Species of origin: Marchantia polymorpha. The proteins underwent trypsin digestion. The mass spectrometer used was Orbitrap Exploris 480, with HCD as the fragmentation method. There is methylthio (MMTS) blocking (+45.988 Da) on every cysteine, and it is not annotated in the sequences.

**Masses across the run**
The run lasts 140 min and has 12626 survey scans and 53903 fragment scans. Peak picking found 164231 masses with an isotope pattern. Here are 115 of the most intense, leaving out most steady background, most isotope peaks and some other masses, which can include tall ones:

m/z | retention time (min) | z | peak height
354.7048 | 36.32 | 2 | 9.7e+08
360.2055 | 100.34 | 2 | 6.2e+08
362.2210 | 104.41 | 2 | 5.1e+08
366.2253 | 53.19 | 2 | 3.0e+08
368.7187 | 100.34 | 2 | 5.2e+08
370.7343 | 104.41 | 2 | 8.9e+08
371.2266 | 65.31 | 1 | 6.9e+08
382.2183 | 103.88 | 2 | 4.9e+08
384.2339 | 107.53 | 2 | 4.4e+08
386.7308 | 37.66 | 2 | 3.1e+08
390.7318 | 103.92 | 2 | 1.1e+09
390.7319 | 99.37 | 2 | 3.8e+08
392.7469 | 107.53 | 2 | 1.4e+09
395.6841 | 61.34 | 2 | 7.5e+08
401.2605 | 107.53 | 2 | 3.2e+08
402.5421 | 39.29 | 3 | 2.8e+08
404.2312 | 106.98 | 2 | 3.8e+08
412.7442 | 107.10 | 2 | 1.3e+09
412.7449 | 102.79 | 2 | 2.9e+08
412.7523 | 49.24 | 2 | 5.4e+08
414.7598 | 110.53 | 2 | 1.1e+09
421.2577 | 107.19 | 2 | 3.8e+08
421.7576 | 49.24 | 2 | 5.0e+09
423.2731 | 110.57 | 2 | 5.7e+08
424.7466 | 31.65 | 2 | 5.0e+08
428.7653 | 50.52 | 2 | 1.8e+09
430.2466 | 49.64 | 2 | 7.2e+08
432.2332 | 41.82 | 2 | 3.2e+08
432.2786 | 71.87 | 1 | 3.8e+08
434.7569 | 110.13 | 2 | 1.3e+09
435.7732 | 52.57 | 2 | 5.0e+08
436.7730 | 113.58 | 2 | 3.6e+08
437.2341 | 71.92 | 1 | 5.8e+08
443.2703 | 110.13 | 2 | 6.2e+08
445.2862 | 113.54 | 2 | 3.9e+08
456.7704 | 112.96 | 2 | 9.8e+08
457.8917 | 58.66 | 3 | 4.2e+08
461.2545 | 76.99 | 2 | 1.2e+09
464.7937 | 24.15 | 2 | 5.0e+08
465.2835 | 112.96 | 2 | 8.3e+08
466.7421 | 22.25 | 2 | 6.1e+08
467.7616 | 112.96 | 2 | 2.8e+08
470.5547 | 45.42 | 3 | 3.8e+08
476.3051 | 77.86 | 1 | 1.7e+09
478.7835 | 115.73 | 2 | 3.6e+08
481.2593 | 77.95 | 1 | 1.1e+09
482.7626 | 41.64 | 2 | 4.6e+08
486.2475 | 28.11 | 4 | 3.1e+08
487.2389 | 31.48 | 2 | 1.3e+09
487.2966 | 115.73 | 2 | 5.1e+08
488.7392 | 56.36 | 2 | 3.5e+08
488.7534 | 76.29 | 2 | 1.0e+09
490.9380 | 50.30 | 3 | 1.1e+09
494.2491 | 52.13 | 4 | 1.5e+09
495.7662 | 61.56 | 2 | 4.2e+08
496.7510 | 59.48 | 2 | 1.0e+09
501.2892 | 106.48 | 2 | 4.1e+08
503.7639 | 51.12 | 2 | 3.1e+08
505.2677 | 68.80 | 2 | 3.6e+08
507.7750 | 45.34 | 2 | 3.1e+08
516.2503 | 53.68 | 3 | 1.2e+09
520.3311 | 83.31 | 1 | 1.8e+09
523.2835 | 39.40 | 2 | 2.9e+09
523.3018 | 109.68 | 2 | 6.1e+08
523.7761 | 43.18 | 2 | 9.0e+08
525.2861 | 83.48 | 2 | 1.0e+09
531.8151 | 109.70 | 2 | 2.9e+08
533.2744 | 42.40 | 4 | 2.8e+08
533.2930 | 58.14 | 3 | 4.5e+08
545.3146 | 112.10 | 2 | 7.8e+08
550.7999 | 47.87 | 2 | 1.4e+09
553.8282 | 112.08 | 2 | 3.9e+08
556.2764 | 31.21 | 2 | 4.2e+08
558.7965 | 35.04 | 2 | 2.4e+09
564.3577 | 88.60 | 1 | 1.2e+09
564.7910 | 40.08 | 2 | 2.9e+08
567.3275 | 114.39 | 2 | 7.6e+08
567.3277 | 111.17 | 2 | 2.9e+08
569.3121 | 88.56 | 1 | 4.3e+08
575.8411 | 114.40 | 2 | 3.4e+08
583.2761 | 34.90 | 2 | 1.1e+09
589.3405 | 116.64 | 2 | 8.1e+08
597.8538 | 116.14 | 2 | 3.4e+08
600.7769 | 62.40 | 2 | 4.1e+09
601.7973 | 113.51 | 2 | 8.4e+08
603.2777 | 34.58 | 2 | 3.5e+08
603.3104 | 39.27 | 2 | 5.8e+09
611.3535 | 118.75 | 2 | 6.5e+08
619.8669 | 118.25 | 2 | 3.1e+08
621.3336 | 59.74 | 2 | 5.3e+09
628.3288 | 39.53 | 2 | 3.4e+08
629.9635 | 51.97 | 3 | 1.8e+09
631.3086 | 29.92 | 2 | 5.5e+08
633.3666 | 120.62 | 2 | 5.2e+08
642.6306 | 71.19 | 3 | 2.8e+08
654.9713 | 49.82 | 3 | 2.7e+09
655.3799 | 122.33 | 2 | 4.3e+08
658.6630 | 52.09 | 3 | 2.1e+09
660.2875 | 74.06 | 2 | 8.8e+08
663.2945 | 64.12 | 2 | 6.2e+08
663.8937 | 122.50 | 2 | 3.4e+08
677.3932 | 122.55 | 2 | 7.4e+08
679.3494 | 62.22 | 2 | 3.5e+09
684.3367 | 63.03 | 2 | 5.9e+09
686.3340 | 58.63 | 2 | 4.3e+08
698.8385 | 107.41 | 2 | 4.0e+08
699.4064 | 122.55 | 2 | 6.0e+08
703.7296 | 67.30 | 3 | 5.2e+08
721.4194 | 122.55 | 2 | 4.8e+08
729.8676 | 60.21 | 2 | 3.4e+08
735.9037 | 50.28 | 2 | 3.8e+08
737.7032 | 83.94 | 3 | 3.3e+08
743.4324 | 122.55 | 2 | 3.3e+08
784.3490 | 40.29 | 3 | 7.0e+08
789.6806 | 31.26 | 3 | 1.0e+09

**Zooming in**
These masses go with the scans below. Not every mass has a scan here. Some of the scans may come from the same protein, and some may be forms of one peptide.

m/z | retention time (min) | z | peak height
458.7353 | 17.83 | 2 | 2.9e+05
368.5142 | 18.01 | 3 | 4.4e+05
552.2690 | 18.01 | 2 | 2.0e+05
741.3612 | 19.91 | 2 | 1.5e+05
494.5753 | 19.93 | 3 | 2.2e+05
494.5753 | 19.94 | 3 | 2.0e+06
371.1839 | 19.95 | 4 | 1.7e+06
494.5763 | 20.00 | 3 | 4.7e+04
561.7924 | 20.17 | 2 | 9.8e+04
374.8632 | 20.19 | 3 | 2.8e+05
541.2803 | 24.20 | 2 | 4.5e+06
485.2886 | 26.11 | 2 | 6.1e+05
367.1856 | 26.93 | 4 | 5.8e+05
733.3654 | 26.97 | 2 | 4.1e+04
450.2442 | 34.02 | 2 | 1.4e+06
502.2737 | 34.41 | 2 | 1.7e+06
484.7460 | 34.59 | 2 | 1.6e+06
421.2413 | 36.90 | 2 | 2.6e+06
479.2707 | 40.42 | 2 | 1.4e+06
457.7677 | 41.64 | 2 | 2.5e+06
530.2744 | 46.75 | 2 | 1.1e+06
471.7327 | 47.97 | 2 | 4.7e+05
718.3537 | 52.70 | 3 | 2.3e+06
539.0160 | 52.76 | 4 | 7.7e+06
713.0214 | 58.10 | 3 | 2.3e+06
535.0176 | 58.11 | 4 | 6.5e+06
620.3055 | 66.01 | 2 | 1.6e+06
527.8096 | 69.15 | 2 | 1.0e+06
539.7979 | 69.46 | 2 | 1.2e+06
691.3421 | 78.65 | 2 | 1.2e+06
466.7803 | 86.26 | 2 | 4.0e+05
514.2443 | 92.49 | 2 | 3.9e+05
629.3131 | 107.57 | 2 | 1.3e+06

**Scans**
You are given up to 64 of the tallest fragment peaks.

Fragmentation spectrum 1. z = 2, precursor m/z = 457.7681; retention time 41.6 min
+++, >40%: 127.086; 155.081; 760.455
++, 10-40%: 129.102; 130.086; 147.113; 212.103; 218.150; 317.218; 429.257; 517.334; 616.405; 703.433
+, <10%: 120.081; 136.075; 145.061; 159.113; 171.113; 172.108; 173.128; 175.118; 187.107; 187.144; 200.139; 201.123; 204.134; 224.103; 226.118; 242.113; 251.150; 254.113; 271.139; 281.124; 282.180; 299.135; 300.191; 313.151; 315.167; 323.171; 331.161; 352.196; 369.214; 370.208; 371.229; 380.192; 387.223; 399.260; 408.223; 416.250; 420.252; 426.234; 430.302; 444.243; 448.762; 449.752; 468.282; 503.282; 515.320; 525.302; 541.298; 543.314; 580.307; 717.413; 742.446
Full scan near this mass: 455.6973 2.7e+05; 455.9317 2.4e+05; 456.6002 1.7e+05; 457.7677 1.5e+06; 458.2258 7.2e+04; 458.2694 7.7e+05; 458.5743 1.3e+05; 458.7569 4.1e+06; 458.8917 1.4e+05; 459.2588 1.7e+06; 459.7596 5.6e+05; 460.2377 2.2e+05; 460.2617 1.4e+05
Ion assignments: 147.113 -> y1 | 218.150 -> y2 | 317.218 -> y3 | 430.302 -> y4 | 517.334 -> y5 | 616.405 -> y6 | 703.433 -> y7 | 760.455 -> y8 | 429.257 -> y9^2+ | 155.081 -> b2 | 212.103 -> b3 | 299.135 -> b4 | 129.102 -> y1-18 | 130.086 -> y1-17 | 200.139 -> y2-18 | 201.123 -> y2-17 | 300.191 -> y3-17 | 742.446 -> y8-18 | 420.252 -> y9-18^2+ | 281.124 -> b4-18 | 380.192 -> b5-18 | 580.307 -> b7-18 | 127.086 -> a2 | 271.139 -> a4 | 448.762 -> precursor-18^2+ | 145.061 -> internal GS | 159.113 -> internal SV-28 | 171.113 -> internal VA | 187.107 -> internal SV | 224.103 -> internal PGS-18 | 242.113 -> internal PGS | 331.161 -> internal GSVS | 371.229 -> internal SLVA | 387.223 -> internal SVSL | 399.260 -> internal VSLV | 541.298 -> internal PGSVSL
Proposed peptide: GPGSVSLVAK
Est. probability: 99%
Alternatives: none in contention
From: VWFA domain-containing protein (Mp_4g20620, A0AAF6BC13)

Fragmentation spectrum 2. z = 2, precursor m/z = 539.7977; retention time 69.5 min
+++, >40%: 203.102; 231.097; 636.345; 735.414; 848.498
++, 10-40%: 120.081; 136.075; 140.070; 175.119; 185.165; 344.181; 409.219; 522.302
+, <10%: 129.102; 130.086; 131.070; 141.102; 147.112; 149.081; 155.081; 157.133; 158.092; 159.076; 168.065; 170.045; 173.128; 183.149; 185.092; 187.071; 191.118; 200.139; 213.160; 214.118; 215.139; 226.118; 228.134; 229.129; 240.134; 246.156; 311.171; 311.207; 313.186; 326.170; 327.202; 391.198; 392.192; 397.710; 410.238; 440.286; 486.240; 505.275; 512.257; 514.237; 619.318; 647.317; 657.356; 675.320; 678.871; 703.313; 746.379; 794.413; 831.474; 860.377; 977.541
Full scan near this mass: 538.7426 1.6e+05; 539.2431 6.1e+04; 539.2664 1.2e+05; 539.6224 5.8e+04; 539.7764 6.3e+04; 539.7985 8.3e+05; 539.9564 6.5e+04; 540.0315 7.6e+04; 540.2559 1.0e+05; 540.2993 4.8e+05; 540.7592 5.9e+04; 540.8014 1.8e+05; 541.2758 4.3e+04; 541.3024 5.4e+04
Ion assignments: 175.119 -> y1 | 246.156 -> y2 | 409.219 -> y3 | 522.302 -> y4 | 636.345 -> y5 | 735.414 -> y6 | 848.498 -> y7 | 977.541 -> y8 | 231.097 -> b2 | 344.181 -> b3 | 158.092 -> y1-17 | 229.129 -> y2-17 | 392.192 -> y3-17 | 505.275 -> y4-17 | 619.318 -> y5-17 | 831.474 -> y7-17 | 326.170 -> b3-18 | 203.102 -> a2 | 185.165 -> internal LV-28 | 200.139 -> internal NL-28 | 213.160 -> internal LV | 214.118 -> internal VN | 228.134 -> internal NL | 327.202 -> internal LVN | 391.198 -> internal NLY | 440.286 -> internal LVNL | 136.075 -> imm Y
Proposed peptide: TELVNLYAR
Est. probability: 99%
Alternatives: none in contention
From: ATP-dependent Clp protease proteolytic subunit (Mp_7g03170, A0AAF6BVM4)

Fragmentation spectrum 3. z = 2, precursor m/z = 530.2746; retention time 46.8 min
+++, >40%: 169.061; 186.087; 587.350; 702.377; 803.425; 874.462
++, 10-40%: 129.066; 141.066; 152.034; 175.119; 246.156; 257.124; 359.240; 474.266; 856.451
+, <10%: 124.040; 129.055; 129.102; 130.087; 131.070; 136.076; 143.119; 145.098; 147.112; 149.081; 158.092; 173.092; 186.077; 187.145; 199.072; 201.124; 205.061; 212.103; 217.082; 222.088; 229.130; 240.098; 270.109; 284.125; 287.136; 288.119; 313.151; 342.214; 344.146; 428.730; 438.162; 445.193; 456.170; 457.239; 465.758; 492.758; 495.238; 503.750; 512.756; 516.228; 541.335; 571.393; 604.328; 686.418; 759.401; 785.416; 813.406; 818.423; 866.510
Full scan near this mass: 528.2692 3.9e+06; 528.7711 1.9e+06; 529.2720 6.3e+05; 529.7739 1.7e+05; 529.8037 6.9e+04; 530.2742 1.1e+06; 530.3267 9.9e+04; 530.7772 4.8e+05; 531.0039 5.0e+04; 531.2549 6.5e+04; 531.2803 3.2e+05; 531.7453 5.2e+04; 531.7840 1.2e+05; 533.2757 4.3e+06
Ion assignments: 175.119 -> y1 | 246.156 -> y2 | 359.240 -> y3 | 474.266 -> y4 | 587.350 -> y5 | 702.377 -> y6 | 803.425 -> y7 | 874.462 -> y8 | 186.087 -> b2 | 257.124 -> b3 | 342.214 -> y3-17 | 457.239 -> y4-17 | 785.416 -> y7-18 | 856.451 -> y8-18 | 428.730 -> y8-18^2+ | 492.758 -> y9-18^2+ | 169.061 -> b2-17 | 240.098 -> b3-17 | 456.170 -> b5-17 | 158.092 -> a2 | 229.130 -> a3 | 145.098 -> internal AT-28 | 173.092 -> internal AT | 199.072 -> internal TD-18 | 217.082 -> internal TD | 270.109 -> internal ATD-18 | 288.119 -> internal ATD | 344.146 -> internal DID | 445.193 -> internal TDID
Proposed peptide: GQATDIDIAR
Est. probability: 99%
Alternatives: none in contention
From: ATP-dependent Clp protease proteolytic subunit (Mp_7g03170, A0AAF6BVM4)

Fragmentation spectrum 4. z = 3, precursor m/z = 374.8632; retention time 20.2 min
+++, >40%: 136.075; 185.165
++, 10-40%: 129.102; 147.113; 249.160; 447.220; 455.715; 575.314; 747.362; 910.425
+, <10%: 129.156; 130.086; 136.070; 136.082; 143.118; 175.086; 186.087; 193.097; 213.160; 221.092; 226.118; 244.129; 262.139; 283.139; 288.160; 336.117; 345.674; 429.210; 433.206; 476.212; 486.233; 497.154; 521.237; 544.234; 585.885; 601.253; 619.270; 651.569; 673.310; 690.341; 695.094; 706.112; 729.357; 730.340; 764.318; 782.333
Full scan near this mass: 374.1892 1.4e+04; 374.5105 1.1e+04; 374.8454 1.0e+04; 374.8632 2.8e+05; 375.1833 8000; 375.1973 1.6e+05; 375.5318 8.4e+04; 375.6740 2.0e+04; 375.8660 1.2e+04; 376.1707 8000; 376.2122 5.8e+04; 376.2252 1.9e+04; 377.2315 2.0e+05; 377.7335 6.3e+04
Ion assignments: 147.113 -> y1 | 262.139 -> y2 | 447.220 -> y4 | 575.314 -> y5 | 288.160 -> y5^2+ | 690.341 -> y6 | 345.674 -> y6^2+ | 747.362 -> y7 | 910.425 -> y8 | 455.715 -> y8^2+ | 213.160 -> b2 | 129.102 -> y1-18 | 130.086 -> y1-17 | 244.129 -> y2-18 | 429.210 -> y4-18 | 673.310 -> y6-17 | 729.357 -> y7-18 | 730.340 -> y7-17 | 185.165 -> a2 | 186.087 -> internal GQ | 193.097 -> internal YG-28 | 221.092 -> internal YG | 336.117 -> internal YGD | 136.075 -> imm Y
Proposed peptide: VLYGDKGQDK
Est. probability: 99%
Alternatives: none in contention
From: ATP-dependent Clp protease proteolytic subunit (Mp_7g03170, A0AAF6BVM4)

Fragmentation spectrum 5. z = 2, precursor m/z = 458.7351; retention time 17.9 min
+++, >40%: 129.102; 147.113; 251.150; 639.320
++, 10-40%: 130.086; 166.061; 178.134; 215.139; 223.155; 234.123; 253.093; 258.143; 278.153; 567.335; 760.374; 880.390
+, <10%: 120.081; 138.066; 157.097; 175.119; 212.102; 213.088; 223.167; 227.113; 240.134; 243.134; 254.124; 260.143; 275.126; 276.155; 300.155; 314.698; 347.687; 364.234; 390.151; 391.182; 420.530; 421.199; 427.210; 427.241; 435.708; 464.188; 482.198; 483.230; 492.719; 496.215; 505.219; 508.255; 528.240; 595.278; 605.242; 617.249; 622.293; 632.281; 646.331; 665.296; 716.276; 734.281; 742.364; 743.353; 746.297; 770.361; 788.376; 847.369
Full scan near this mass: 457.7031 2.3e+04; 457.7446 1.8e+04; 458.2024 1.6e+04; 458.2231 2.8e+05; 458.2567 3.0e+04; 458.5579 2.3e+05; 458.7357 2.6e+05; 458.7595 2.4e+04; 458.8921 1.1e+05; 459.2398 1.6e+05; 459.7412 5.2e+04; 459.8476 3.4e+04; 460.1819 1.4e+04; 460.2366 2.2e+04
Ion assignments: 147.113 -> y1 | 278.153 -> y2 | 646.331 -> y5 | 760.374 -> y6 | 157.097 -> b2 | 427.241 -> b4 | 639.320 -> b6 | 770.361 -> b7 | 130.086 -> y1-17 | 260.143 -> y2-18 | 742.364 -> y6-18 | 743.353 -> y6-17 | 622.293 -> b6-17 | 129.102 -> a2 | 213.088 -> internal PD | 483.230 -> internal NRPD
Proposed peptide: GVNRPDMK
Est. probability: 99%
Alternatives: none in contention
From: non-specific serine/threonine protein kinase (Mp_4g18390, A0AAF6BB89)

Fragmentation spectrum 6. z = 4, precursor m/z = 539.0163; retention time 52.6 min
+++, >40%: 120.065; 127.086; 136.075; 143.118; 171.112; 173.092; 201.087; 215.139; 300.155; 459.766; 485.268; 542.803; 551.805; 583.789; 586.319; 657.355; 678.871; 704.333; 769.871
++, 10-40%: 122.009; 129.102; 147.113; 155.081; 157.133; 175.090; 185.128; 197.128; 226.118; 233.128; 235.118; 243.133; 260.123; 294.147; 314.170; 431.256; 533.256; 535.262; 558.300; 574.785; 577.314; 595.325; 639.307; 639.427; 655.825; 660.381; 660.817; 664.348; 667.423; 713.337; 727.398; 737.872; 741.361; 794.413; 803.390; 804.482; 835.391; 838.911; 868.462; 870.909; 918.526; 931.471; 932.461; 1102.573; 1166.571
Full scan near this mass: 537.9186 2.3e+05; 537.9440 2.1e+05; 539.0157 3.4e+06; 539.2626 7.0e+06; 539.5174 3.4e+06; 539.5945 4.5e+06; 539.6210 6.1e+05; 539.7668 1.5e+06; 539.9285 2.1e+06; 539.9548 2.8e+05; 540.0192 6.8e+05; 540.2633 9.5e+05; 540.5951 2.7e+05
Ion assignments: 147.113 -> y1 | 294.147 -> y2 | 932.461 -> y8 | 535.262 -> y9^2+ | 1166.571 -> y10 | 583.789 -> y10^2+ | 741.361 -> y13^2+ | 769.871 -> y14^2+ | 835.391 -> y15^2+ | 870.909 -> y16^2+ | 171.112 -> b2 | 300.155 -> b3 | 129.102 -> y1-18 | 868.462 -> y8-64 | 1102.573 -> y10-64 | 574.785 -> y10-18^2+ | 639.307 -> y11-18^2+ | 737.872 -> y14-64^2+ | 803.390 -> y15-64^2+ | 838.911 -> y16-64^2+ | 143.118 -> a2 | 314.170 -> internal AEL
Proposed peptide: VAELAMGSVEPHGVNRPDM[Oxidation]K
Est. probability: 99%
Alternatives: none in contention
From: non-specific serine/threonine protein kinase (Mp_4g18390, A0AAF6BB89)

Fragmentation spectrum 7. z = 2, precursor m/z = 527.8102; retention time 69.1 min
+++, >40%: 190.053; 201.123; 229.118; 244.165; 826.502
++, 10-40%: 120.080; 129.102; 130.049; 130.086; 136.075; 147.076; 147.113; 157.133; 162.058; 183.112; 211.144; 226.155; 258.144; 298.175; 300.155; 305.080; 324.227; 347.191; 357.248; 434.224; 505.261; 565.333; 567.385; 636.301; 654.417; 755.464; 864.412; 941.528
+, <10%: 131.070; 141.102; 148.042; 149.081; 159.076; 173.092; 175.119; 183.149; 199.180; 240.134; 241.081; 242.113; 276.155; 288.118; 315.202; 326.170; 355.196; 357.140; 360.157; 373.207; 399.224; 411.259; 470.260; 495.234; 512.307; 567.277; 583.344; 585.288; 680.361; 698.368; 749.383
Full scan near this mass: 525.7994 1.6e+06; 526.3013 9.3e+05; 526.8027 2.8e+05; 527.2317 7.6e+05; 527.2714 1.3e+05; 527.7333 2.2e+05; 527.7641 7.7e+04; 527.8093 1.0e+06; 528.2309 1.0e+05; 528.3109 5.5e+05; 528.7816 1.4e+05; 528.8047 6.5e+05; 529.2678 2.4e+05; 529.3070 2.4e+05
Ion assignments: 147.113 -> y1 | 244.165 -> y2 | 357.248 -> y3 | 567.385 -> y5 | 654.417 -> y6 | 755.464 -> y7 | 826.502 -> y8 | 941.528 -> y9 | 229.118 -> b2 | 300.155 -> b3 | 585.288 -> b6 | 698.368 -> b7 | 129.102 -> y1-18 | 130.086 -> y1-17 | 226.155 -> y2-18 | 567.277 -> b6-18 | 680.361 -> b7-18 | 201.123 -> a2 | 173.092 -> internal AT | 183.149 -> internal PL-28 | 211.144 -> internal PL | 288.118 -> internal DAT | 298.175 -> internal SPL | 324.227 -> internal PLL | 399.224 -> internal TSPL | 411.259 -> internal SPLL
Proposed peptide: LDATSPLLPK
Est. probability: 99%
Alternatives: none in contention
From: Nodulin-like domain-containing protein (Mp_6g00260, A0AAF6BLZ9)

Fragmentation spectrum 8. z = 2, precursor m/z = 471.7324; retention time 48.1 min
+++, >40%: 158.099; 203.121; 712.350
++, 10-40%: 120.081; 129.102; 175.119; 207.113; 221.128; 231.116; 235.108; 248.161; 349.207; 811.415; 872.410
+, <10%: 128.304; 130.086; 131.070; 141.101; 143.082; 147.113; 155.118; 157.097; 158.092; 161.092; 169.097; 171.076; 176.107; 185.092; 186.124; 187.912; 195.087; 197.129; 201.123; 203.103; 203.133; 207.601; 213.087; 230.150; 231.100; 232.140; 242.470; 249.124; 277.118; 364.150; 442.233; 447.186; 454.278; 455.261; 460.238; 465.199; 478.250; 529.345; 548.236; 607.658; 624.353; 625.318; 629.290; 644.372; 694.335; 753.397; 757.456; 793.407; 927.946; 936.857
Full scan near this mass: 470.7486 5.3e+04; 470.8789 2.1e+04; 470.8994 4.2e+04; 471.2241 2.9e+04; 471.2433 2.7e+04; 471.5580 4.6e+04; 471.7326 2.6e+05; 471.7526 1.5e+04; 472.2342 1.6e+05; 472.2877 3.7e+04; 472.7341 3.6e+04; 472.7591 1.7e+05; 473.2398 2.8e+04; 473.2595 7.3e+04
Ion assignments: 147.113 -> y1 | 248.161 -> y2 | 349.207 -> y3 | 478.250 -> y4 | 625.318 -> y5 | 712.350 -> y6 | 811.415 -> y7 | 231.116 -> b2 | 129.102 -> y1-18 | 130.086 -> y1-17 | 230.150 -> y2-18 | 460.238 -> y4-18 | 694.335 -> y6-18 | 793.407 -> y7-18 | 203.121 -> a2 | 185.092 -> internal TT-18 | 203.103 -> internal TT | 207.113 -> internal SF-28 | 235.108 -> internal SF | 249.124 -> internal FE-28 | 277.118 -> internal FE | 364.150 -> internal SFE | 465.199 -> internal SFET | 120.081 -> imm F
Proposed peptide: MVSFETTK
Est. probability: 99%
Alternatives: none in contention
From: VWFA domain-containing protein (Mp_4g20620, A0AAF6BC13)

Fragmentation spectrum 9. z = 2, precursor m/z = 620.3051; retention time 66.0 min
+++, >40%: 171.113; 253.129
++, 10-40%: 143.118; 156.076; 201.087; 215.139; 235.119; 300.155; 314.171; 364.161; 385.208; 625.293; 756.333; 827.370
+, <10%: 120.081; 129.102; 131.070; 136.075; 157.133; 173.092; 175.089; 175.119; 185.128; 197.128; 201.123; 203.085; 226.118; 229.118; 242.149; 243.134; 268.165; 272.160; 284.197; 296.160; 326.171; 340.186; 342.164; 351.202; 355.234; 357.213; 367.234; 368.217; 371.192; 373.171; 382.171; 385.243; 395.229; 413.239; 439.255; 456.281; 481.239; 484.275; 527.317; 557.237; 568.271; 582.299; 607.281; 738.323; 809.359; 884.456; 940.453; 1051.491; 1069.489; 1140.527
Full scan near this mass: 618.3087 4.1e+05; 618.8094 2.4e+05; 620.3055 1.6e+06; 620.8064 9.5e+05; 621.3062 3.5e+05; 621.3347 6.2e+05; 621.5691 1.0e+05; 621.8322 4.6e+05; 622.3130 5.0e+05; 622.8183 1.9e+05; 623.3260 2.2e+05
Compared with scan 6, the neutral mass is about 913.44 Da lighter. Recurring here: that scan's b2 and b3. Moved by the same mass: that scan's y10 to 253.129 (y2 here).
Ion assignments: 156.076 -> y1 | 253.129 -> y2 | 382.171 -> y3 | 481.239 -> y4 | 568.271 -> y5 | 625.293 -> y6 | 756.333 -> y7 | 827.370 -> y8 | 940.453 -> y9 | 1069.489 -> y10 | 1140.527 -> y11 | 171.113 -> b2 | 300.155 -> b3 | 413.239 -> b4 | 484.275 -> b5 | 235.119 -> y2-18 | 364.161 -> y3-18 | 607.281 -> y6-18 | 738.323 -> y7-18 | 809.359 -> y8-18 | 1051.491 -> y10-18 | 395.229 -> b4-18 | 143.118 -> a2 | 272.160 -> a3 | 385.243 -> a4 | 456.281 -> a5 | 157.133 -> internal LA-28 | 173.092 -> internal AE-28 | 175.089 -> internal AM-28 | 185.128 -> internal LA | 201.087 -> internal AE | 201.123 -> internal VE-28 | 203.085 -> internal AM | 215.139 -> internal EL-28 | 229.118 -> internal VE | 243.134 -> internal EL | 296.160 -> internal AEL-18 | 314.171 -> internal AEL | 326.171 -> internal VEP | 373.171 -> internal GSVE | 385.208 -> internal AELA
Proposed peptide: VAELAMGSVEPH
Est. probability: 99%
Alternatives: none in contention
From: non-specific serine/threonine protein kinase (Mp_4g18390, A0AAF6BB89)

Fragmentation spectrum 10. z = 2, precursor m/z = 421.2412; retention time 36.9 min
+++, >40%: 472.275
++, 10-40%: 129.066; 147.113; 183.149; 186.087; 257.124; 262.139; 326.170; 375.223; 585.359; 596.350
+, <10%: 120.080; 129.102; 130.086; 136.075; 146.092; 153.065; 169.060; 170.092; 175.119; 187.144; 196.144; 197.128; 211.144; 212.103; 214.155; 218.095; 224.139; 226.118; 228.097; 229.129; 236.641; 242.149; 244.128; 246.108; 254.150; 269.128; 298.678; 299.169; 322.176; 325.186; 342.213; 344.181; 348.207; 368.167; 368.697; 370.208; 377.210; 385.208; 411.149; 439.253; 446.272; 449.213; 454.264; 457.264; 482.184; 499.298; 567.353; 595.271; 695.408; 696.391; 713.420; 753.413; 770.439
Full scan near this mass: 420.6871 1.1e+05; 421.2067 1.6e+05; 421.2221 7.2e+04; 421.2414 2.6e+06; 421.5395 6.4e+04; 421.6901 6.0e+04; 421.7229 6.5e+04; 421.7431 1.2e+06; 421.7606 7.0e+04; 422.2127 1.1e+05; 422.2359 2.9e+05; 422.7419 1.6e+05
Ion assignments: 147.113 -> y1 | 262.139 -> y2 | 375.223 -> y3 | 472.275 -> y4 | 236.641 -> y4^2+ | 585.359 -> y5 | 713.420 -> y6 | 770.439 -> y7 | 129.066 -> b2 | 257.124 -> b3 | 370.208 -> b4 | 129.102 -> y1-18 | 130.086 -> y1-17 | 244.128 -> y2-18 | 454.264 -> y4-18 | 567.353 -> y5-18 | 695.408 -> y6-18 | 696.391 -> y6-17 | 348.207 -> y6-18^2+ | 753.413 -> y7-17 | 377.210 -> y7-17^2+ | 229.129 -> a3 | 342.213 -> a4 | 183.149 -> internal IP-28 | 186.087 -> internal GQ | 211.144 -> internal IP | 214.155 -> internal QI-28 | 242.149 -> internal QI | 299.169 -> internal GQI | 326.170 -> internal PLD | 439.253 -> internal IPLD
Proposed peptide: AGQIPLDK
Est. probability: 99%
Alternatives: none in contention
From: VWFA domain-containing protein (Mp_4g20620, A0AAF6BC13)

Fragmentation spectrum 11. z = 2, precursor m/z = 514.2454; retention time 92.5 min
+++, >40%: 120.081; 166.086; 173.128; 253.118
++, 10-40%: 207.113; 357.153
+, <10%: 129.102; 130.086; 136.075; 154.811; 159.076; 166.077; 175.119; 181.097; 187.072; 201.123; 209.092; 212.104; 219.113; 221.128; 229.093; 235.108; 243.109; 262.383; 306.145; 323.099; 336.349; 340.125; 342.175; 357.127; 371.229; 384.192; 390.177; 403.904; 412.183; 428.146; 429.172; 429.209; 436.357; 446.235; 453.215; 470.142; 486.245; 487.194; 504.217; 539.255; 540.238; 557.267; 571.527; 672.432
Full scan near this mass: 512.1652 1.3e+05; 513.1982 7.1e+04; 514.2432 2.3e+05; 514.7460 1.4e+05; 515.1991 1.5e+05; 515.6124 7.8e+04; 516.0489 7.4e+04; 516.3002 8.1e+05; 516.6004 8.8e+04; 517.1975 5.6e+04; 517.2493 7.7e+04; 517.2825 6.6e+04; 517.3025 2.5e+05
Ion assignments: no ion series assigned
Proposed peptide: no confident match

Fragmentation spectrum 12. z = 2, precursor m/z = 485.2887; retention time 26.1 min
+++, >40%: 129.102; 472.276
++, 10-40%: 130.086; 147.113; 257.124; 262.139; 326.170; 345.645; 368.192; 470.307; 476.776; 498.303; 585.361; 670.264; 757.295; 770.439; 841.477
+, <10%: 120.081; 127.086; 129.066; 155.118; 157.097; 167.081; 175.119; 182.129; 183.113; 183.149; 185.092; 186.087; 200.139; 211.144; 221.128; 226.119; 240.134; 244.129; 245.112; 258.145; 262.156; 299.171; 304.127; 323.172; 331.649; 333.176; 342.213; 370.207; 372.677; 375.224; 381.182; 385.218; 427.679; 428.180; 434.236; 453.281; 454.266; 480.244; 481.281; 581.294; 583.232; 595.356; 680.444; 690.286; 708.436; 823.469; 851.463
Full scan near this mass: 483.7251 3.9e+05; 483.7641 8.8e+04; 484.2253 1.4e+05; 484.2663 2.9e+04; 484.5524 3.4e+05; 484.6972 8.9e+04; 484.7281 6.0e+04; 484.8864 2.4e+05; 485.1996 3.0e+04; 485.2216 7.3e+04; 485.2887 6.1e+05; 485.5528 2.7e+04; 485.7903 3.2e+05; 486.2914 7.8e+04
Relative to scan 10, the neutral mass is about 128.10 Da heavier. Recurring here: that scan's y1, y2, y3, y4, y5 and y7. Shifted by that mass: scan 10's b3 to 385.218 (b4 here), b4 to 498.303 (b5 here).
Ion assignments: 147.113 -> y1 | 262.139 -> y2 | 375.224 -> y3 | 472.276 -> y4 | 585.361 -> y5 | 770.439 -> y7 | 841.477 -> y8 | 200.139 -> b2 | 385.218 -> b4 | 498.303 -> b5 | 595.356 -> b6 | 708.436 -> b7 | 823.469 -> b8 | 129.102 -> y1-18 | 130.086 -> y1-17 | 244.129 -> y2-18 | 245.112 -> y2-17 | 454.266 -> y4-18 | 182.129 -> b2-18 | 183.113 -> b2-17 | 240.134 -> b3-17 | 368.192 -> b4-17 | 481.281 -> b5-17 | 470.307 -> a5 | 680.444 -> a7 | 476.776 -> precursor-17^2+ | 129.066 -> internal AG | 183.149 -> internal IP-28 | 186.087 -> internal GQ | 211.144 -> internal IP | 257.124 -> internal AGQ | 299.171 -> internal GQI | 326.170 -> internal PLD | 370.207 -> internal AGQI
Proposed peptide: KAGQIPLDK
Est. probability: 99%
Alternatives: none in contention
From: VWFA domain-containing protein (Mp_4g20620, A0AAF6BC13)

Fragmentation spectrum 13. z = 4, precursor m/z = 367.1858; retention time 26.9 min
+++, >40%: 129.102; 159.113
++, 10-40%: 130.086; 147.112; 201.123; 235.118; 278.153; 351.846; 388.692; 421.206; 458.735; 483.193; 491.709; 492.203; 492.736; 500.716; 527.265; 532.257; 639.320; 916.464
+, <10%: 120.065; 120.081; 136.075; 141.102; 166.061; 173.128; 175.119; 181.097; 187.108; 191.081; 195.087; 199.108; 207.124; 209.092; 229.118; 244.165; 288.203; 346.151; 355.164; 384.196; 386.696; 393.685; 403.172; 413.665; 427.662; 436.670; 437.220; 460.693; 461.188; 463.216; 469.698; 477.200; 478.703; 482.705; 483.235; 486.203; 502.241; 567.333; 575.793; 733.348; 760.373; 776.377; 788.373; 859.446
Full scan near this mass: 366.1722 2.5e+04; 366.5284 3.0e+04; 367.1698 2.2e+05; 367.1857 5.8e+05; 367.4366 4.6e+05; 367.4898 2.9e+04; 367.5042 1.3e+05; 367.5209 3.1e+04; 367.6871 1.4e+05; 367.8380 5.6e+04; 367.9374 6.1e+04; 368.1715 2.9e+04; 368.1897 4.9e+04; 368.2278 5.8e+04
Against scan 5, this peptide measures about 549.26 Da heavier. Shared peaks include that scan's y1, y2 and y6.
Ion assignments: 147.112 -> y1 | 278.153 -> y2 | 760.373 -> y6 | 859.446 -> y7 | 916.464 -> y8 | 458.735 -> y8^2+ | 527.265 -> y9^2+ | 351.846 -> y9^3+ | 575.793 -> y10^2+ | 384.196 -> y10^3+ | 187.108 -> b2 | 129.102 -> y1-18 | 130.086 -> y1-17 | 159.113 -> a2 | 195.087 -> internal HG | 201.123 -> internal VE-28 | 207.124 -> internal PH-28 | 229.118 -> internal VE | 235.118 -> internal PH
Proposed peptide: SVEPHGVNRPDMK
Est. probability: 99%
Alternatives: none in contention
From: non-specific serine/threonine protein kinase (Mp_4g18390, A0AAF6BB89)

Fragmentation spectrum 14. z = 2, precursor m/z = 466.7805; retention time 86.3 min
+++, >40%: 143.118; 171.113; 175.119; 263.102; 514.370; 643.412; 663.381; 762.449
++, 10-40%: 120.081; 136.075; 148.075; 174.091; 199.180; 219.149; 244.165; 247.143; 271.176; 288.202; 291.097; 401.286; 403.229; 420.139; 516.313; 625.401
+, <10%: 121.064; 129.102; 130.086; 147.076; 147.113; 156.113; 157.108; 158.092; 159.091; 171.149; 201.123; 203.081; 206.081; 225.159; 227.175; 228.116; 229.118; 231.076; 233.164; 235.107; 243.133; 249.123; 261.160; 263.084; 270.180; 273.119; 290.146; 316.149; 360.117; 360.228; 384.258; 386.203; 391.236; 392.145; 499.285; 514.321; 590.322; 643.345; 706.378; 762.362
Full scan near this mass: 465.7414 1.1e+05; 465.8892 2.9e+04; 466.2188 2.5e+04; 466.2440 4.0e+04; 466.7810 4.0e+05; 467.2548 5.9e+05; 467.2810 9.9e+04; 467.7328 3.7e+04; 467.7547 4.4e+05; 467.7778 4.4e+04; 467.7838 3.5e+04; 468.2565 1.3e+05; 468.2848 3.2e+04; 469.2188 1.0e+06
Ion assignments: 175.119 -> y1 | 290.146 -> y2 | 403.229 -> y3 | 516.313 -> y4 | 663.381 -> y5 | 762.449 -> y6 | 171.113 -> b2 | 270.180 -> b3 | 643.412 -> b6 | 157.108 -> y1-18 | 158.092 -> y1-17 | 273.119 -> y2-17 | 386.203 -> y3-17 | 499.285 -> y4-17 | 625.401 -> b6-18 | 143.118 -> a2 | 199.180 -> internal LL-28 | 201.123 -> internal LD-28 | 219.149 -> internal VF-28 | 227.175 -> internal LL | 229.118 -> internal LD | 233.164 -> internal FL-28 | 247.143 -> internal VF | 261.160 -> internal FL | 360.228 -> internal VFL | 120.081 -> imm F
Proposed peptide: AVVFLLDR
Est. probability: 99%
Alternatives: none in contention
From: VWFA domain-containing protein (Mp_4g20620, A0AAF6BC13)

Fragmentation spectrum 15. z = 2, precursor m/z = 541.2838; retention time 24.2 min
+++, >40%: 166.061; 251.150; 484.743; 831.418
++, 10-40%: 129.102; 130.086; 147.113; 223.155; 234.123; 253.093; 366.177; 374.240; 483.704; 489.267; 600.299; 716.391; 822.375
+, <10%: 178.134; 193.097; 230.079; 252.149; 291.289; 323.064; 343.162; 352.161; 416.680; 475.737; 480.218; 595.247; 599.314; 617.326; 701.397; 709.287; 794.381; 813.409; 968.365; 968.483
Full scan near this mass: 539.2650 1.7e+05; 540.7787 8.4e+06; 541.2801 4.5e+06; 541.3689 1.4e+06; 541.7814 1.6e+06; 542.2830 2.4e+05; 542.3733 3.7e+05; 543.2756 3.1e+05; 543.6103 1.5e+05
Ion assignments: 147.113 -> y1 | 374.240 -> y4 | 489.267 -> y5 | 617.326 -> y6 | 716.391 -> y7 | 831.418 -> y8 | 968.483 -> y9 | 484.743 -> y9^2+ | 251.150 -> b2 | 366.177 -> b3 | 822.375 -> b8 | 129.102 -> y1-18 | 130.086 -> y1-17 | 600.299 -> y6-17 | 813.409 -> y8-18 | 475.737 -> y9-18^2+ | 223.155 -> a2 | 794.381 -> a8 | 230.079 -> internal N[Deamidated]GG | 253.093 -> internal HD | 343.162 -> internal DVQ | 352.161 -> internal HDV | 480.218 -> internal HDVQ
Proposed peptide: IHDVQN[Deamidated]GGIK
Est. probability: 99%
Alternatives: none in contention
From: Nodulin-like domain-containing protein (Mp_6g00260, A0AAF6BLZ9)

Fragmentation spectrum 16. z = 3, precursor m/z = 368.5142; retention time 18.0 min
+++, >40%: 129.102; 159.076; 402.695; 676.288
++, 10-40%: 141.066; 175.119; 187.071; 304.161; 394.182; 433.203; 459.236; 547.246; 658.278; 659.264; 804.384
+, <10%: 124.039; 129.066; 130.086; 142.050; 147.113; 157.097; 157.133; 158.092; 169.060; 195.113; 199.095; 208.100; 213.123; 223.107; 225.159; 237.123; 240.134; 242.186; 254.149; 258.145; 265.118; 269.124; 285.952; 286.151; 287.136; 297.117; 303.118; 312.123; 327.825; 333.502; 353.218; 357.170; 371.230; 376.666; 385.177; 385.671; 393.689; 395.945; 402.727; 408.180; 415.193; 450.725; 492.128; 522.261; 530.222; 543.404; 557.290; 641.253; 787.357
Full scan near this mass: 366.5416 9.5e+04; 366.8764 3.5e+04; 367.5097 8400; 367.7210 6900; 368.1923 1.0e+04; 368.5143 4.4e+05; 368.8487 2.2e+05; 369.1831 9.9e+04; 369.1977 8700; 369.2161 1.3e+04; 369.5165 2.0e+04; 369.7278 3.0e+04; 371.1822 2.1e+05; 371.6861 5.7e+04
Ion assignments: 175.119 -> y1 | 304.161 -> y2 | 433.203 -> y3 | 547.246 -> y4 | 676.288 -> y5 | 804.384 -> y6 | 402.695 -> y6^2+ | 459.236 -> y7^2+ | 187.071 -> b2 | 557.290 -> b5 | 158.092 -> y1-17 | 286.151 -> y2-18 | 287.136 -> y2-17 | 415.193 -> y3-18 | 208.100 -> y3-18^2+ | 530.222 -> y4-17 | 265.118 -> y4-18^2+ | 658.278 -> y5-18 | 659.264 -> y5-17 | 787.357 -> y6-17 | 393.689 -> y6-18^2+ | 394.182 -> y6-17^2+ | 450.725 -> y7-17^2+ | 169.060 -> b2-18 | 159.076 -> a2 | 240.134 -> internal KE-18 | 242.186 -> internal LK | 258.145 -> internal KE | 353.218 -> internal LKE-18 | 371.230 -> internal LKE
Proposed peptide: DALKENEER
Est. probability: 99%
Alternatives: none in contention
From: Nodulin-like domain-containing protein (Mp_6g00260, A0AAF6BLZ9)

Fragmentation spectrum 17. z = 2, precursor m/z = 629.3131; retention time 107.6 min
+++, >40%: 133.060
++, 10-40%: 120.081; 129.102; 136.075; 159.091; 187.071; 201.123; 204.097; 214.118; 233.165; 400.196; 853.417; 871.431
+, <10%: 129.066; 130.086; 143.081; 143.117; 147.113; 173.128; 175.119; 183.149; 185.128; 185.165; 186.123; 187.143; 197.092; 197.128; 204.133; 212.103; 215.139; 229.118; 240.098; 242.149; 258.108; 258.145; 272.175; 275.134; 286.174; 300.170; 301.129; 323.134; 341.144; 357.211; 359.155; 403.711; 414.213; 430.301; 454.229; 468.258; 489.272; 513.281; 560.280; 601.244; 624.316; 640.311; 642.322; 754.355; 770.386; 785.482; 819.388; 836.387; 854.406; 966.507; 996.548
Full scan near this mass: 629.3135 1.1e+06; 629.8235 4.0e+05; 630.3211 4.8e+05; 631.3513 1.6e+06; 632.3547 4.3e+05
Ion assignments: no ion series assigned
Proposed peptide: unknown

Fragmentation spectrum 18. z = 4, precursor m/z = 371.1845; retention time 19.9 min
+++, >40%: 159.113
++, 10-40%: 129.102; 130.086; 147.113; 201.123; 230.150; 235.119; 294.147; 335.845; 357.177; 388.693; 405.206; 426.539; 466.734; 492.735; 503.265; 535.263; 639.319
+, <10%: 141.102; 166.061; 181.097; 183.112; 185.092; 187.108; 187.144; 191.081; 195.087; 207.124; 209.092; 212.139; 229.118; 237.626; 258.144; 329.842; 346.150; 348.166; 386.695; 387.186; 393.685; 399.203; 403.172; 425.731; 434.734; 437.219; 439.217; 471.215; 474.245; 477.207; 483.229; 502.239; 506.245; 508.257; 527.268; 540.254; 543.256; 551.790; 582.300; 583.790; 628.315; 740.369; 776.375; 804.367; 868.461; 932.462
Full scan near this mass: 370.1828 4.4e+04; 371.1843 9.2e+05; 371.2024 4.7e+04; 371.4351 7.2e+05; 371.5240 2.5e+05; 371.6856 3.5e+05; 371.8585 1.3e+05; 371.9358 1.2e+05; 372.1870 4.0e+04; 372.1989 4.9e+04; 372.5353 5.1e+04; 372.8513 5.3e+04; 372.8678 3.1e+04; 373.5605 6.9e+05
Compared with scan 13, the neutral mass is about 15.99 Da heavier. Shared peaks include that scan's b2 and y1. Shifted by that mass, divided by the ion's charge: scan 13's y2 to 294.147, y6 to 776.375, y8 to 932.462, y8^2+ to 466.734, y9^2+ to 535.263.
Ion assignments: 147.113 -> y1 | 294.147 -> y2 | 776.375 -> y6 | 388.693 -> y6^2+ | 932.462 -> y8 | 466.734 -> y8^2+ | 535.263 -> y9^2+ | 357.177 -> y9^3+ | 583.790 -> y10^2+ | 187.108 -> b2 | 129.102 -> y1-18 | 130.086 -> y1-17 | 230.150 -> y2-64 | 868.461 -> y8-64 | 434.734 -> y8-64^2+ | 503.265 -> y9-64^2+ | 551.790 -> y10-64^2+ | 159.113 -> a2 | 195.087 -> internal HG | 201.123 -> internal VE-28 | 207.124 -> internal PH-28 | 229.118 -> internal VE | 235.119 -> internal PH | 483.229 -> internal NRPD
Proposed peptide: SVEPHGVNRPDM[Oxidation]K
Est. probability: 99%
Alternatives: none in contention
From: non-specific serine/threonine protein kinase (Mp_4g18390, A0AAF6BB89)

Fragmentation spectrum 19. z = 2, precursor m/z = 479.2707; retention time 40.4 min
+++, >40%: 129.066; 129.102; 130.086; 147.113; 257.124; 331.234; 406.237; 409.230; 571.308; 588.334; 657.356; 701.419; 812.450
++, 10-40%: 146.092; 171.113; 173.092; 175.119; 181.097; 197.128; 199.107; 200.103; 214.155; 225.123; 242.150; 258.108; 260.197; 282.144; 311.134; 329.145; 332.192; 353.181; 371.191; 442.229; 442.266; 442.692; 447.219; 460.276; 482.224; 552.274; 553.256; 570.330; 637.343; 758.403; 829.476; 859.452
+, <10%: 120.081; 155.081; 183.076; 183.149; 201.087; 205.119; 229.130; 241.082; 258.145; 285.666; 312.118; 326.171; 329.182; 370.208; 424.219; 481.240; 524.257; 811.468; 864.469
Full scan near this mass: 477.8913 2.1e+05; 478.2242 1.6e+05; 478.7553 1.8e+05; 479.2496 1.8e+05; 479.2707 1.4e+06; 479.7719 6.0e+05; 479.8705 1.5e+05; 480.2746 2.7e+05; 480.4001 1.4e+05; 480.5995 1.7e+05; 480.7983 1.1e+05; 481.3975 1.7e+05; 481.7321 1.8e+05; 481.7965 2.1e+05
Ion assignments: 147.113 -> y1 | 260.197 -> y2 | 331.234 -> y3 | 460.276 -> y4 | 588.334 -> y5 | 701.419 -> y6 | 829.476 -> y7 | 129.066 -> b2 | 257.124 -> b3 | 370.208 -> b4 | 129.102 -> y1-18 | 130.086 -> y1-17 | 442.266 -> y4-18 | 571.308 -> y5-17 | 285.666 -> y5-18^2+ | 811.468 -> y7-18 | 812.450 -> y7-17 | 406.237 -> y7-18^2+ | 353.181 -> b4-17 | 481.240 -> b5-17 | 229.130 -> a3 | 173.092 -> internal EA-28 | 183.076 -> internal EA-18 | 200.103 -> internal AQ | 201.087 -> internal EA | 214.155 -> internal QI-28 | 242.150 -> internal QI | 258.108 -> internal QE | 311.134 -> internal QEA-18 | 329.145 -> internal QEA | 371.191 -> internal IQE | 442.229 -> internal IQEA
Proposed peptide: GAQIQEALK
Est. probability: 99%
Alternatives: none in contention
From: a variant or close relative of Uncharacterized protein (AXG93_4831s1360, A0A176WAL7)

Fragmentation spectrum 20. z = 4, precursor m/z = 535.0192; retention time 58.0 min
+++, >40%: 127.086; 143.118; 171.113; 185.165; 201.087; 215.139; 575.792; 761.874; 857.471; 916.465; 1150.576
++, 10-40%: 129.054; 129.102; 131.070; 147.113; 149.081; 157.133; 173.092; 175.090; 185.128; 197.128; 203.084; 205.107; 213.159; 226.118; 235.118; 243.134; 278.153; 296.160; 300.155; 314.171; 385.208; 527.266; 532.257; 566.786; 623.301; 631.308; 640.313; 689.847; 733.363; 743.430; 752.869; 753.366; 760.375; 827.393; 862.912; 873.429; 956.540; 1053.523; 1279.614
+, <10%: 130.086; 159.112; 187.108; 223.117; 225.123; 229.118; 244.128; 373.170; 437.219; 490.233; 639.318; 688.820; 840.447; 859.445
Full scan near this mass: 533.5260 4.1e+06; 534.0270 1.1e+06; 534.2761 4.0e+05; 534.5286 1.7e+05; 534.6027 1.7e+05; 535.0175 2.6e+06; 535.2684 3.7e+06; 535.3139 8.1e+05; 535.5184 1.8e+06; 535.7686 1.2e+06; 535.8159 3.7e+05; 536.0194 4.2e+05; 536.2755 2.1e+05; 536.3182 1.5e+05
Compared with scan 6, this peptide measures about 15.99 Da lighter. Shared peaks include that scan's b2, b3 and y1. Shifted by that mass, divided by the ion's charge: scan 6's y2 to 278.153, y8 to 916.465, y9^2+ to 527.266, y10 to 1150.576, y10^2+ to 575.792.
Ion assignments: 147.113 -> y1 | 278.153 -> y2 | 490.233 -> y4 | 760.375 -> y6 | 859.445 -> y7 | 916.465 -> y8 | 1053.523 -> y9 | 527.266 -> y9^2+ | 1150.576 -> y10 | 575.792 -> y10^2+ | 1279.614 -> y11 | 640.313 -> y11^2+ | 689.847 -> y12^2+ | 733.363 -> y13^2+ | 761.874 -> y14^2+ | 827.393 -> y15^2+ | 862.912 -> y16^2+ | 171.113 -> b2 | 300.155 -> b3 | 129.102 -> y1-18 | 130.086 -> y1-17 | 566.786 -> y10-18^2+ | 631.308 -> y11-18^2+ | 752.869 -> y14-18^2+ | 753.366 -> y14-17^2+ | 143.118 -> a2 | 157.133 -> internal LA-28 | 159.112 -> internal SV-28 | 173.092 -> internal AE-28 | 175.090 -> internal AM-28 | 185.128 -> internal LA | 187.108 -> internal SV | 201.087 -> internal AE | 203.084 -> internal AM | 215.139 -> internal EL-28 | 225.123 -> internal EL-18 | 226.118 -> internal GSV-18 | 229.118 -> internal VE | 235.118 -> internal PH | 243.134 -> internal EL | 244.128 -> internal GSV | 296.160 -> internal AEL-18 | 314.171 -> internal AEL | 373.170 -> internal GSVE | 385.208 -> internal AELA
Proposed peptide: VAELAMGSVEPHGVNRPDMK
Est. probability: 99%
Alternatives: none in contention
From: non-specific serine/threonine protein kinase (Mp_4g18390, A0AAF6BB89)

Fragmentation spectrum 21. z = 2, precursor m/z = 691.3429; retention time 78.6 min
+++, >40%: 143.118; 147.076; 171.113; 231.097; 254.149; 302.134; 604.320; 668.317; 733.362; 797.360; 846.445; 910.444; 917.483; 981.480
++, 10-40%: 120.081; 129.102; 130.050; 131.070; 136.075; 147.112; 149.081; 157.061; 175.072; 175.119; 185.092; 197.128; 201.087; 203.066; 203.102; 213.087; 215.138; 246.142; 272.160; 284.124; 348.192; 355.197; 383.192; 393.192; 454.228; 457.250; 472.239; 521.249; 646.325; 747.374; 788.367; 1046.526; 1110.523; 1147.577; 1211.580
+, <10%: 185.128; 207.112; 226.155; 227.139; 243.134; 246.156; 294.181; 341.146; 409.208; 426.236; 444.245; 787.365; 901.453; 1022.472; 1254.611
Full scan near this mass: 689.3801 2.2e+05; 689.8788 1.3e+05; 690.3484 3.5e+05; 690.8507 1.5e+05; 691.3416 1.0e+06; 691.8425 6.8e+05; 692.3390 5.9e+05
Ion assignments: 175.119 -> y1 | 246.156 -> y2 | 393.192 -> y3 | 521.249 -> y4 | 668.317 -> y5 | 797.360 -> y6 | 910.444 -> y7 | 981.480 -> y8 | 1110.523 -> y9 | 1211.580 -> y10 | 171.113 -> b2 | 272.160 -> b3 | 472.239 -> b5 | 457.250 -> y4-64 | 604.320 -> y5-64 | 733.362 -> y6-64 | 846.445 -> y7-64 | 917.483 -> y8-64 | 1046.526 -> y9-64 | 1147.577 -> y10-64 | 254.149 -> b3-18 | 383.192 -> b4-18 | 454.228 -> b5-18 | 143.118 -> a2 | 444.245 -> a5 | 185.128 -> internal AL | 197.128 -> internal LT-18 | 201.087 -> internal EA | 203.102 -> internal TE-28 | 213.087 -> internal TE-18 | 215.138 -> internal LT | 231.097 -> internal TE | 243.134 -> internal LE | 284.124 -> internal TEA-18 | 302.134 -> internal TEA | 120.081 -> imm F
Proposed peptide: GLTEALEFQM[Oxidation]AR
Est. probability: 99%
Alternatives: none in contention
From: non-specific serine/threonine protein kinase (Mp_4g18390, A0AAF6BB89)

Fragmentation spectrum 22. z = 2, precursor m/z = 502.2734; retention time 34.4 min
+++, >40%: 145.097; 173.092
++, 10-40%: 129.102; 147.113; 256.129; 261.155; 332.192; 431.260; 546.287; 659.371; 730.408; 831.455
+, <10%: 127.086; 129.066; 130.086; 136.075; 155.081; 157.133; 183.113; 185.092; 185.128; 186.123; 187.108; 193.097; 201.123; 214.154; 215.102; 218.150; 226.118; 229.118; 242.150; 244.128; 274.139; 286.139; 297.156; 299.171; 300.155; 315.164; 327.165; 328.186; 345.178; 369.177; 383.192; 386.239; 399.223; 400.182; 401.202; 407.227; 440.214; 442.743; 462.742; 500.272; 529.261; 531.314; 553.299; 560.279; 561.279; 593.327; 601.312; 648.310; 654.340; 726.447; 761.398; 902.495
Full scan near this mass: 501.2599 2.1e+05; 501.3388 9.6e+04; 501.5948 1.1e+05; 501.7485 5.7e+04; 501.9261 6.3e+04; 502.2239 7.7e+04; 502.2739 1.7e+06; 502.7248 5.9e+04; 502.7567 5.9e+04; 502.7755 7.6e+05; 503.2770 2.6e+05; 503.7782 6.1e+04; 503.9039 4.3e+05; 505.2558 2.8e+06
Ion assignments: 147.113 -> y1 | 261.155 -> y2 | 332.192 -> y3 | 431.260 -> y4 | 546.287 -> y5 | 659.371 -> y6 | 730.408 -> y7 | 831.455 -> y8 | 902.495 -> y9 | 173.092 -> b2 | 274.139 -> b3 | 345.178 -> b4 | 129.102 -> y1-18 | 130.086 -> y1-17 | 244.128 -> y2-17 | 315.164 -> y3-17 | 529.261 -> y5-17 | 407.227 -> y8-18^2+ | 442.743 -> y9-18^2+ | 155.081 -> b2-18 | 256.129 -> b3-18 | 327.165 -> b4-18 | 654.340 -> b7-18 | 145.097 -> a2 | 157.133 -> internal AI-28 | 185.128 -> internal AI | 187.108 -> internal DV-28 | 201.123 -> internal ID-28 | 215.102 -> internal DV | 229.118 -> internal ID | 286.139 -> internal DVA | 300.155 -> internal AID | 328.186 -> internal IDV | 399.223 -> internal AIDV | 400.182 -> internal DVAN | 401.202 -> internal TAID
Proposed peptide: TATAIDVANK
Est. probability: 99%
Alternatives: none in contention
From: Nodulin-like domain-containing protein (Mp_6g00260, A0AAF6BLZ9)

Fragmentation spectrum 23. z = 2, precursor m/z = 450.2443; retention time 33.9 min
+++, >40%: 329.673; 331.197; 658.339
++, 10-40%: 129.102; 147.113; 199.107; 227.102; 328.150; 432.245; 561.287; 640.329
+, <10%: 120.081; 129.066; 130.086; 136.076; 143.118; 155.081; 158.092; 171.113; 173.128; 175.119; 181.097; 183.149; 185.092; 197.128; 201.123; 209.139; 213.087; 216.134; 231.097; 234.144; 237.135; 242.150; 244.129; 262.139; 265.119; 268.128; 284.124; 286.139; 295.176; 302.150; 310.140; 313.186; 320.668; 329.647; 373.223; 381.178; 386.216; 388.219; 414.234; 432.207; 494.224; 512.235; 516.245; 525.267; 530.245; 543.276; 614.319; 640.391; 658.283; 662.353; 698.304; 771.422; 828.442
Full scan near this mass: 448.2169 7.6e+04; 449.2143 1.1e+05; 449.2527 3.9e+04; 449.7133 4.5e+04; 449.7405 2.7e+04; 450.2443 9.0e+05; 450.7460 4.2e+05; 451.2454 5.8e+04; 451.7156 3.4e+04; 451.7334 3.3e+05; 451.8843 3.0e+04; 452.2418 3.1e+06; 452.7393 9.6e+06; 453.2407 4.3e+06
Ion assignments: 147.113 -> y1 | 234.144 -> y2 | 331.197 -> y3 | 432.245 -> y4 | 561.287 -> y5 | 658.339 -> y6 | 329.673 -> y6^2+ | 771.422 -> y7 | 386.216 -> y7^2+ | 828.442 -> y8 | 129.066 -> b2 | 242.150 -> b3 | 129.102 -> y1-18 | 130.086 -> y1-17 | 216.134 -> y2-18 | 313.186 -> y3-18 | 414.234 -> y4-18 | 543.276 -> y5-18 | 640.329 -> y6-18 | 320.668 -> y6-18^2+ | 143.118 -> internal GL-28 | 171.113 -> internal GL | 181.097 -> internal TP-18 | 185.092 -> internal PS | 199.107 -> internal TP | 213.087 -> internal ET-18 | 227.102 -> internal PE | 231.097 -> internal ET | 268.128 -> internal TPS-18 | 286.139 -> internal TPS | 310.140 -> internal PET-18 | 328.150 -> internal PET | 512.235 -> internal PETPS
Proposed peptide: AGLPETPSK
Est. probability: 99%
Alternatives: none in contention
From: Nodulin-like domain-containing protein (Mp_6g00260, A0AAF6BLZ9)

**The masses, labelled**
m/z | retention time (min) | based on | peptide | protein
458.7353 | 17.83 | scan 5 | GVNRPDMK | non-specific serine/threonine protein kinase (A0AAF6BB89)
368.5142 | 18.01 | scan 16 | DALKENEER | Nodulin-like domain-containing protein (A0AAF6BLZ9)
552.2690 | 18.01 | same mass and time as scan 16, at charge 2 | DALKENEER | Nodulin-like domain-containing protein (A0AAF6BLZ9)
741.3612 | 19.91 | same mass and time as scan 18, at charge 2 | SVEPHGVNRPDM[Oxidation]K | non-specific serine/threonine protein kinase (A0AAF6BB89)
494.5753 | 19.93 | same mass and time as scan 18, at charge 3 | SVEPHGVNRPDM[Oxidation]K | non-specific serine/threonine protein kinase (A0AAF6BB89)
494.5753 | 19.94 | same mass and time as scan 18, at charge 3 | SVEPHGVNRPDM[Oxidation]K | non-specific serine/threonine protein kinase (A0AAF6BB89)
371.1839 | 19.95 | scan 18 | SVEPHGVNRPDM[Oxidation]K | non-specific serine/threonine protein kinase (A0AAF6BB89)
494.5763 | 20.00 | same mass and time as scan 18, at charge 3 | SVEPHGVNRPDM[Oxidation]K | non-specific serine/threonine protein kinase (A0AAF6BB89)
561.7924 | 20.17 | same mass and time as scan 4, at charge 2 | VLYGDKGQDK | ATP-dependent Clp protease proteolytic subunit (A0AAF6BVM4)
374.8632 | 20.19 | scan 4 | VLYGDKGQDK | ATP-dependent Clp protease proteolytic subunit (A0AAF6BVM4)
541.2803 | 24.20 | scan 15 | IHDVQN[Deamidated]GGIK | Nodulin-like domain-containing protein (A0AAF6BLZ9)
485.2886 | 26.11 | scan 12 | KAGQIPLDK | VWFA domain-containing protein (A0AAF6BC13)
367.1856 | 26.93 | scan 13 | SVEPHGVNRPDMK | non-specific serine/threonine protein kinase (A0AAF6BB89)
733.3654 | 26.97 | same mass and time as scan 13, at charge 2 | SVEPHGVNRPDMK | non-specific serine/threonine protein kinase (A0AAF6BB89)
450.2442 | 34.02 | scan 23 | AGLPETPSK | Nodulin-like domain-containing protein (A0AAF6BLZ9)
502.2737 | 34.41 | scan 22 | TATAIDVANK | Nodulin-like domain-containing protein (A0AAF6BLZ9)
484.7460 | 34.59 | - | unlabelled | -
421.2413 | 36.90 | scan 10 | AGQIPLDK | VWFA domain-containing protein (A0AAF6BC13)
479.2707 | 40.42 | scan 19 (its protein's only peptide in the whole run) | GAQIQEALK | a variant or close relative of Uncharacterized protein (A0A176WAL7) (rests on one peptide)
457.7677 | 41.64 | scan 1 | GPGSVSLVAK | VWFA domain-containing protein (A0AAF6BC13)
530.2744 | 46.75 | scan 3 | GQATDIDIAR | ATP-dependent Clp protease proteolytic subunit (A0AAF6BVM4)
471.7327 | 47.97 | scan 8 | MVSFETTK | VWFA domain-containing protein (A0AAF6BC13)
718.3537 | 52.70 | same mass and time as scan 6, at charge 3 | VAELAMGSVEPHGVNRPDM[Oxidation]K | non-specific serine/threonine protein kinase (A0AAF6BB89)
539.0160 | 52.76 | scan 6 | VAELAMGSVEPHGVNRPDM[Oxidation]K | non-specific serine/threonine protein kinase (A0AAF6BB89)
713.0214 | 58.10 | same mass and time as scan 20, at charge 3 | VAELAMGSVEPHGVNRPDMK | non-specific serine/threonine protein kinase (A0AAF6BB89)
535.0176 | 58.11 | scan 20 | VAELAMGSVEPHGVNRPDMK | non-specific serine/threonine protein kinase (A0AAF6BB89)
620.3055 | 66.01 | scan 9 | VAELAMGSVEPH | non-specific serine/threonine protein kinase (A0AAF6BB89)
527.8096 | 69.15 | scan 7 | LDATSPLLPK | Nodulin-like domain-containing protein (A0AAF6BLZ9)
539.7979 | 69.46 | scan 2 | TELVNLYAR | ATP-dependent Clp protease proteolytic subunit (A0AAF6BVM4)
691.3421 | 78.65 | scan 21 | GLTEALEFQM[Oxidation]AR | non-specific serine/threonine protein kinase (A0AAF6BB89)
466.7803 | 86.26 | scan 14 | AVVFLLDR | VWFA domain-containing protein (A0AAF6BC13)
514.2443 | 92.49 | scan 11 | unlabelled | -
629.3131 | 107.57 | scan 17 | unlabelled | -

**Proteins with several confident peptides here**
- Scans 1, 8, 10, 12 and 14: 5 peptides of VWFA domain-containing protein (Mp_4g20620, A0AAF6BC13). These scans cover residues 281-290, 352-359, 597-605 and 647-654 of its 773 residues.
- Scans 2, 3 and 4: 3 peptides of ATP-dependent Clp protease proteolytic subunit (Mp_7g03170, A0AAF6BVM4). These scans cover residues 232-241, 249-257 and 290-299 of its 311 residues.
- Scans 5, 6, 9, 13, 18, 20 and 21: 5 peptides of non-specific serine/threonine protein kinase (Mp_4g18390, A0AAF6BB89). These scans cover residues 874-893 and 898-909 of its 983 residues.
- Scans 7, 15, 16, 22 and 23: 5 peptides of Nodulin-like domain-containing protein (Mp_6g00260, A0AAF6BLZ9). These scans cover residues 303-331 and 571-589 of its 623 residues.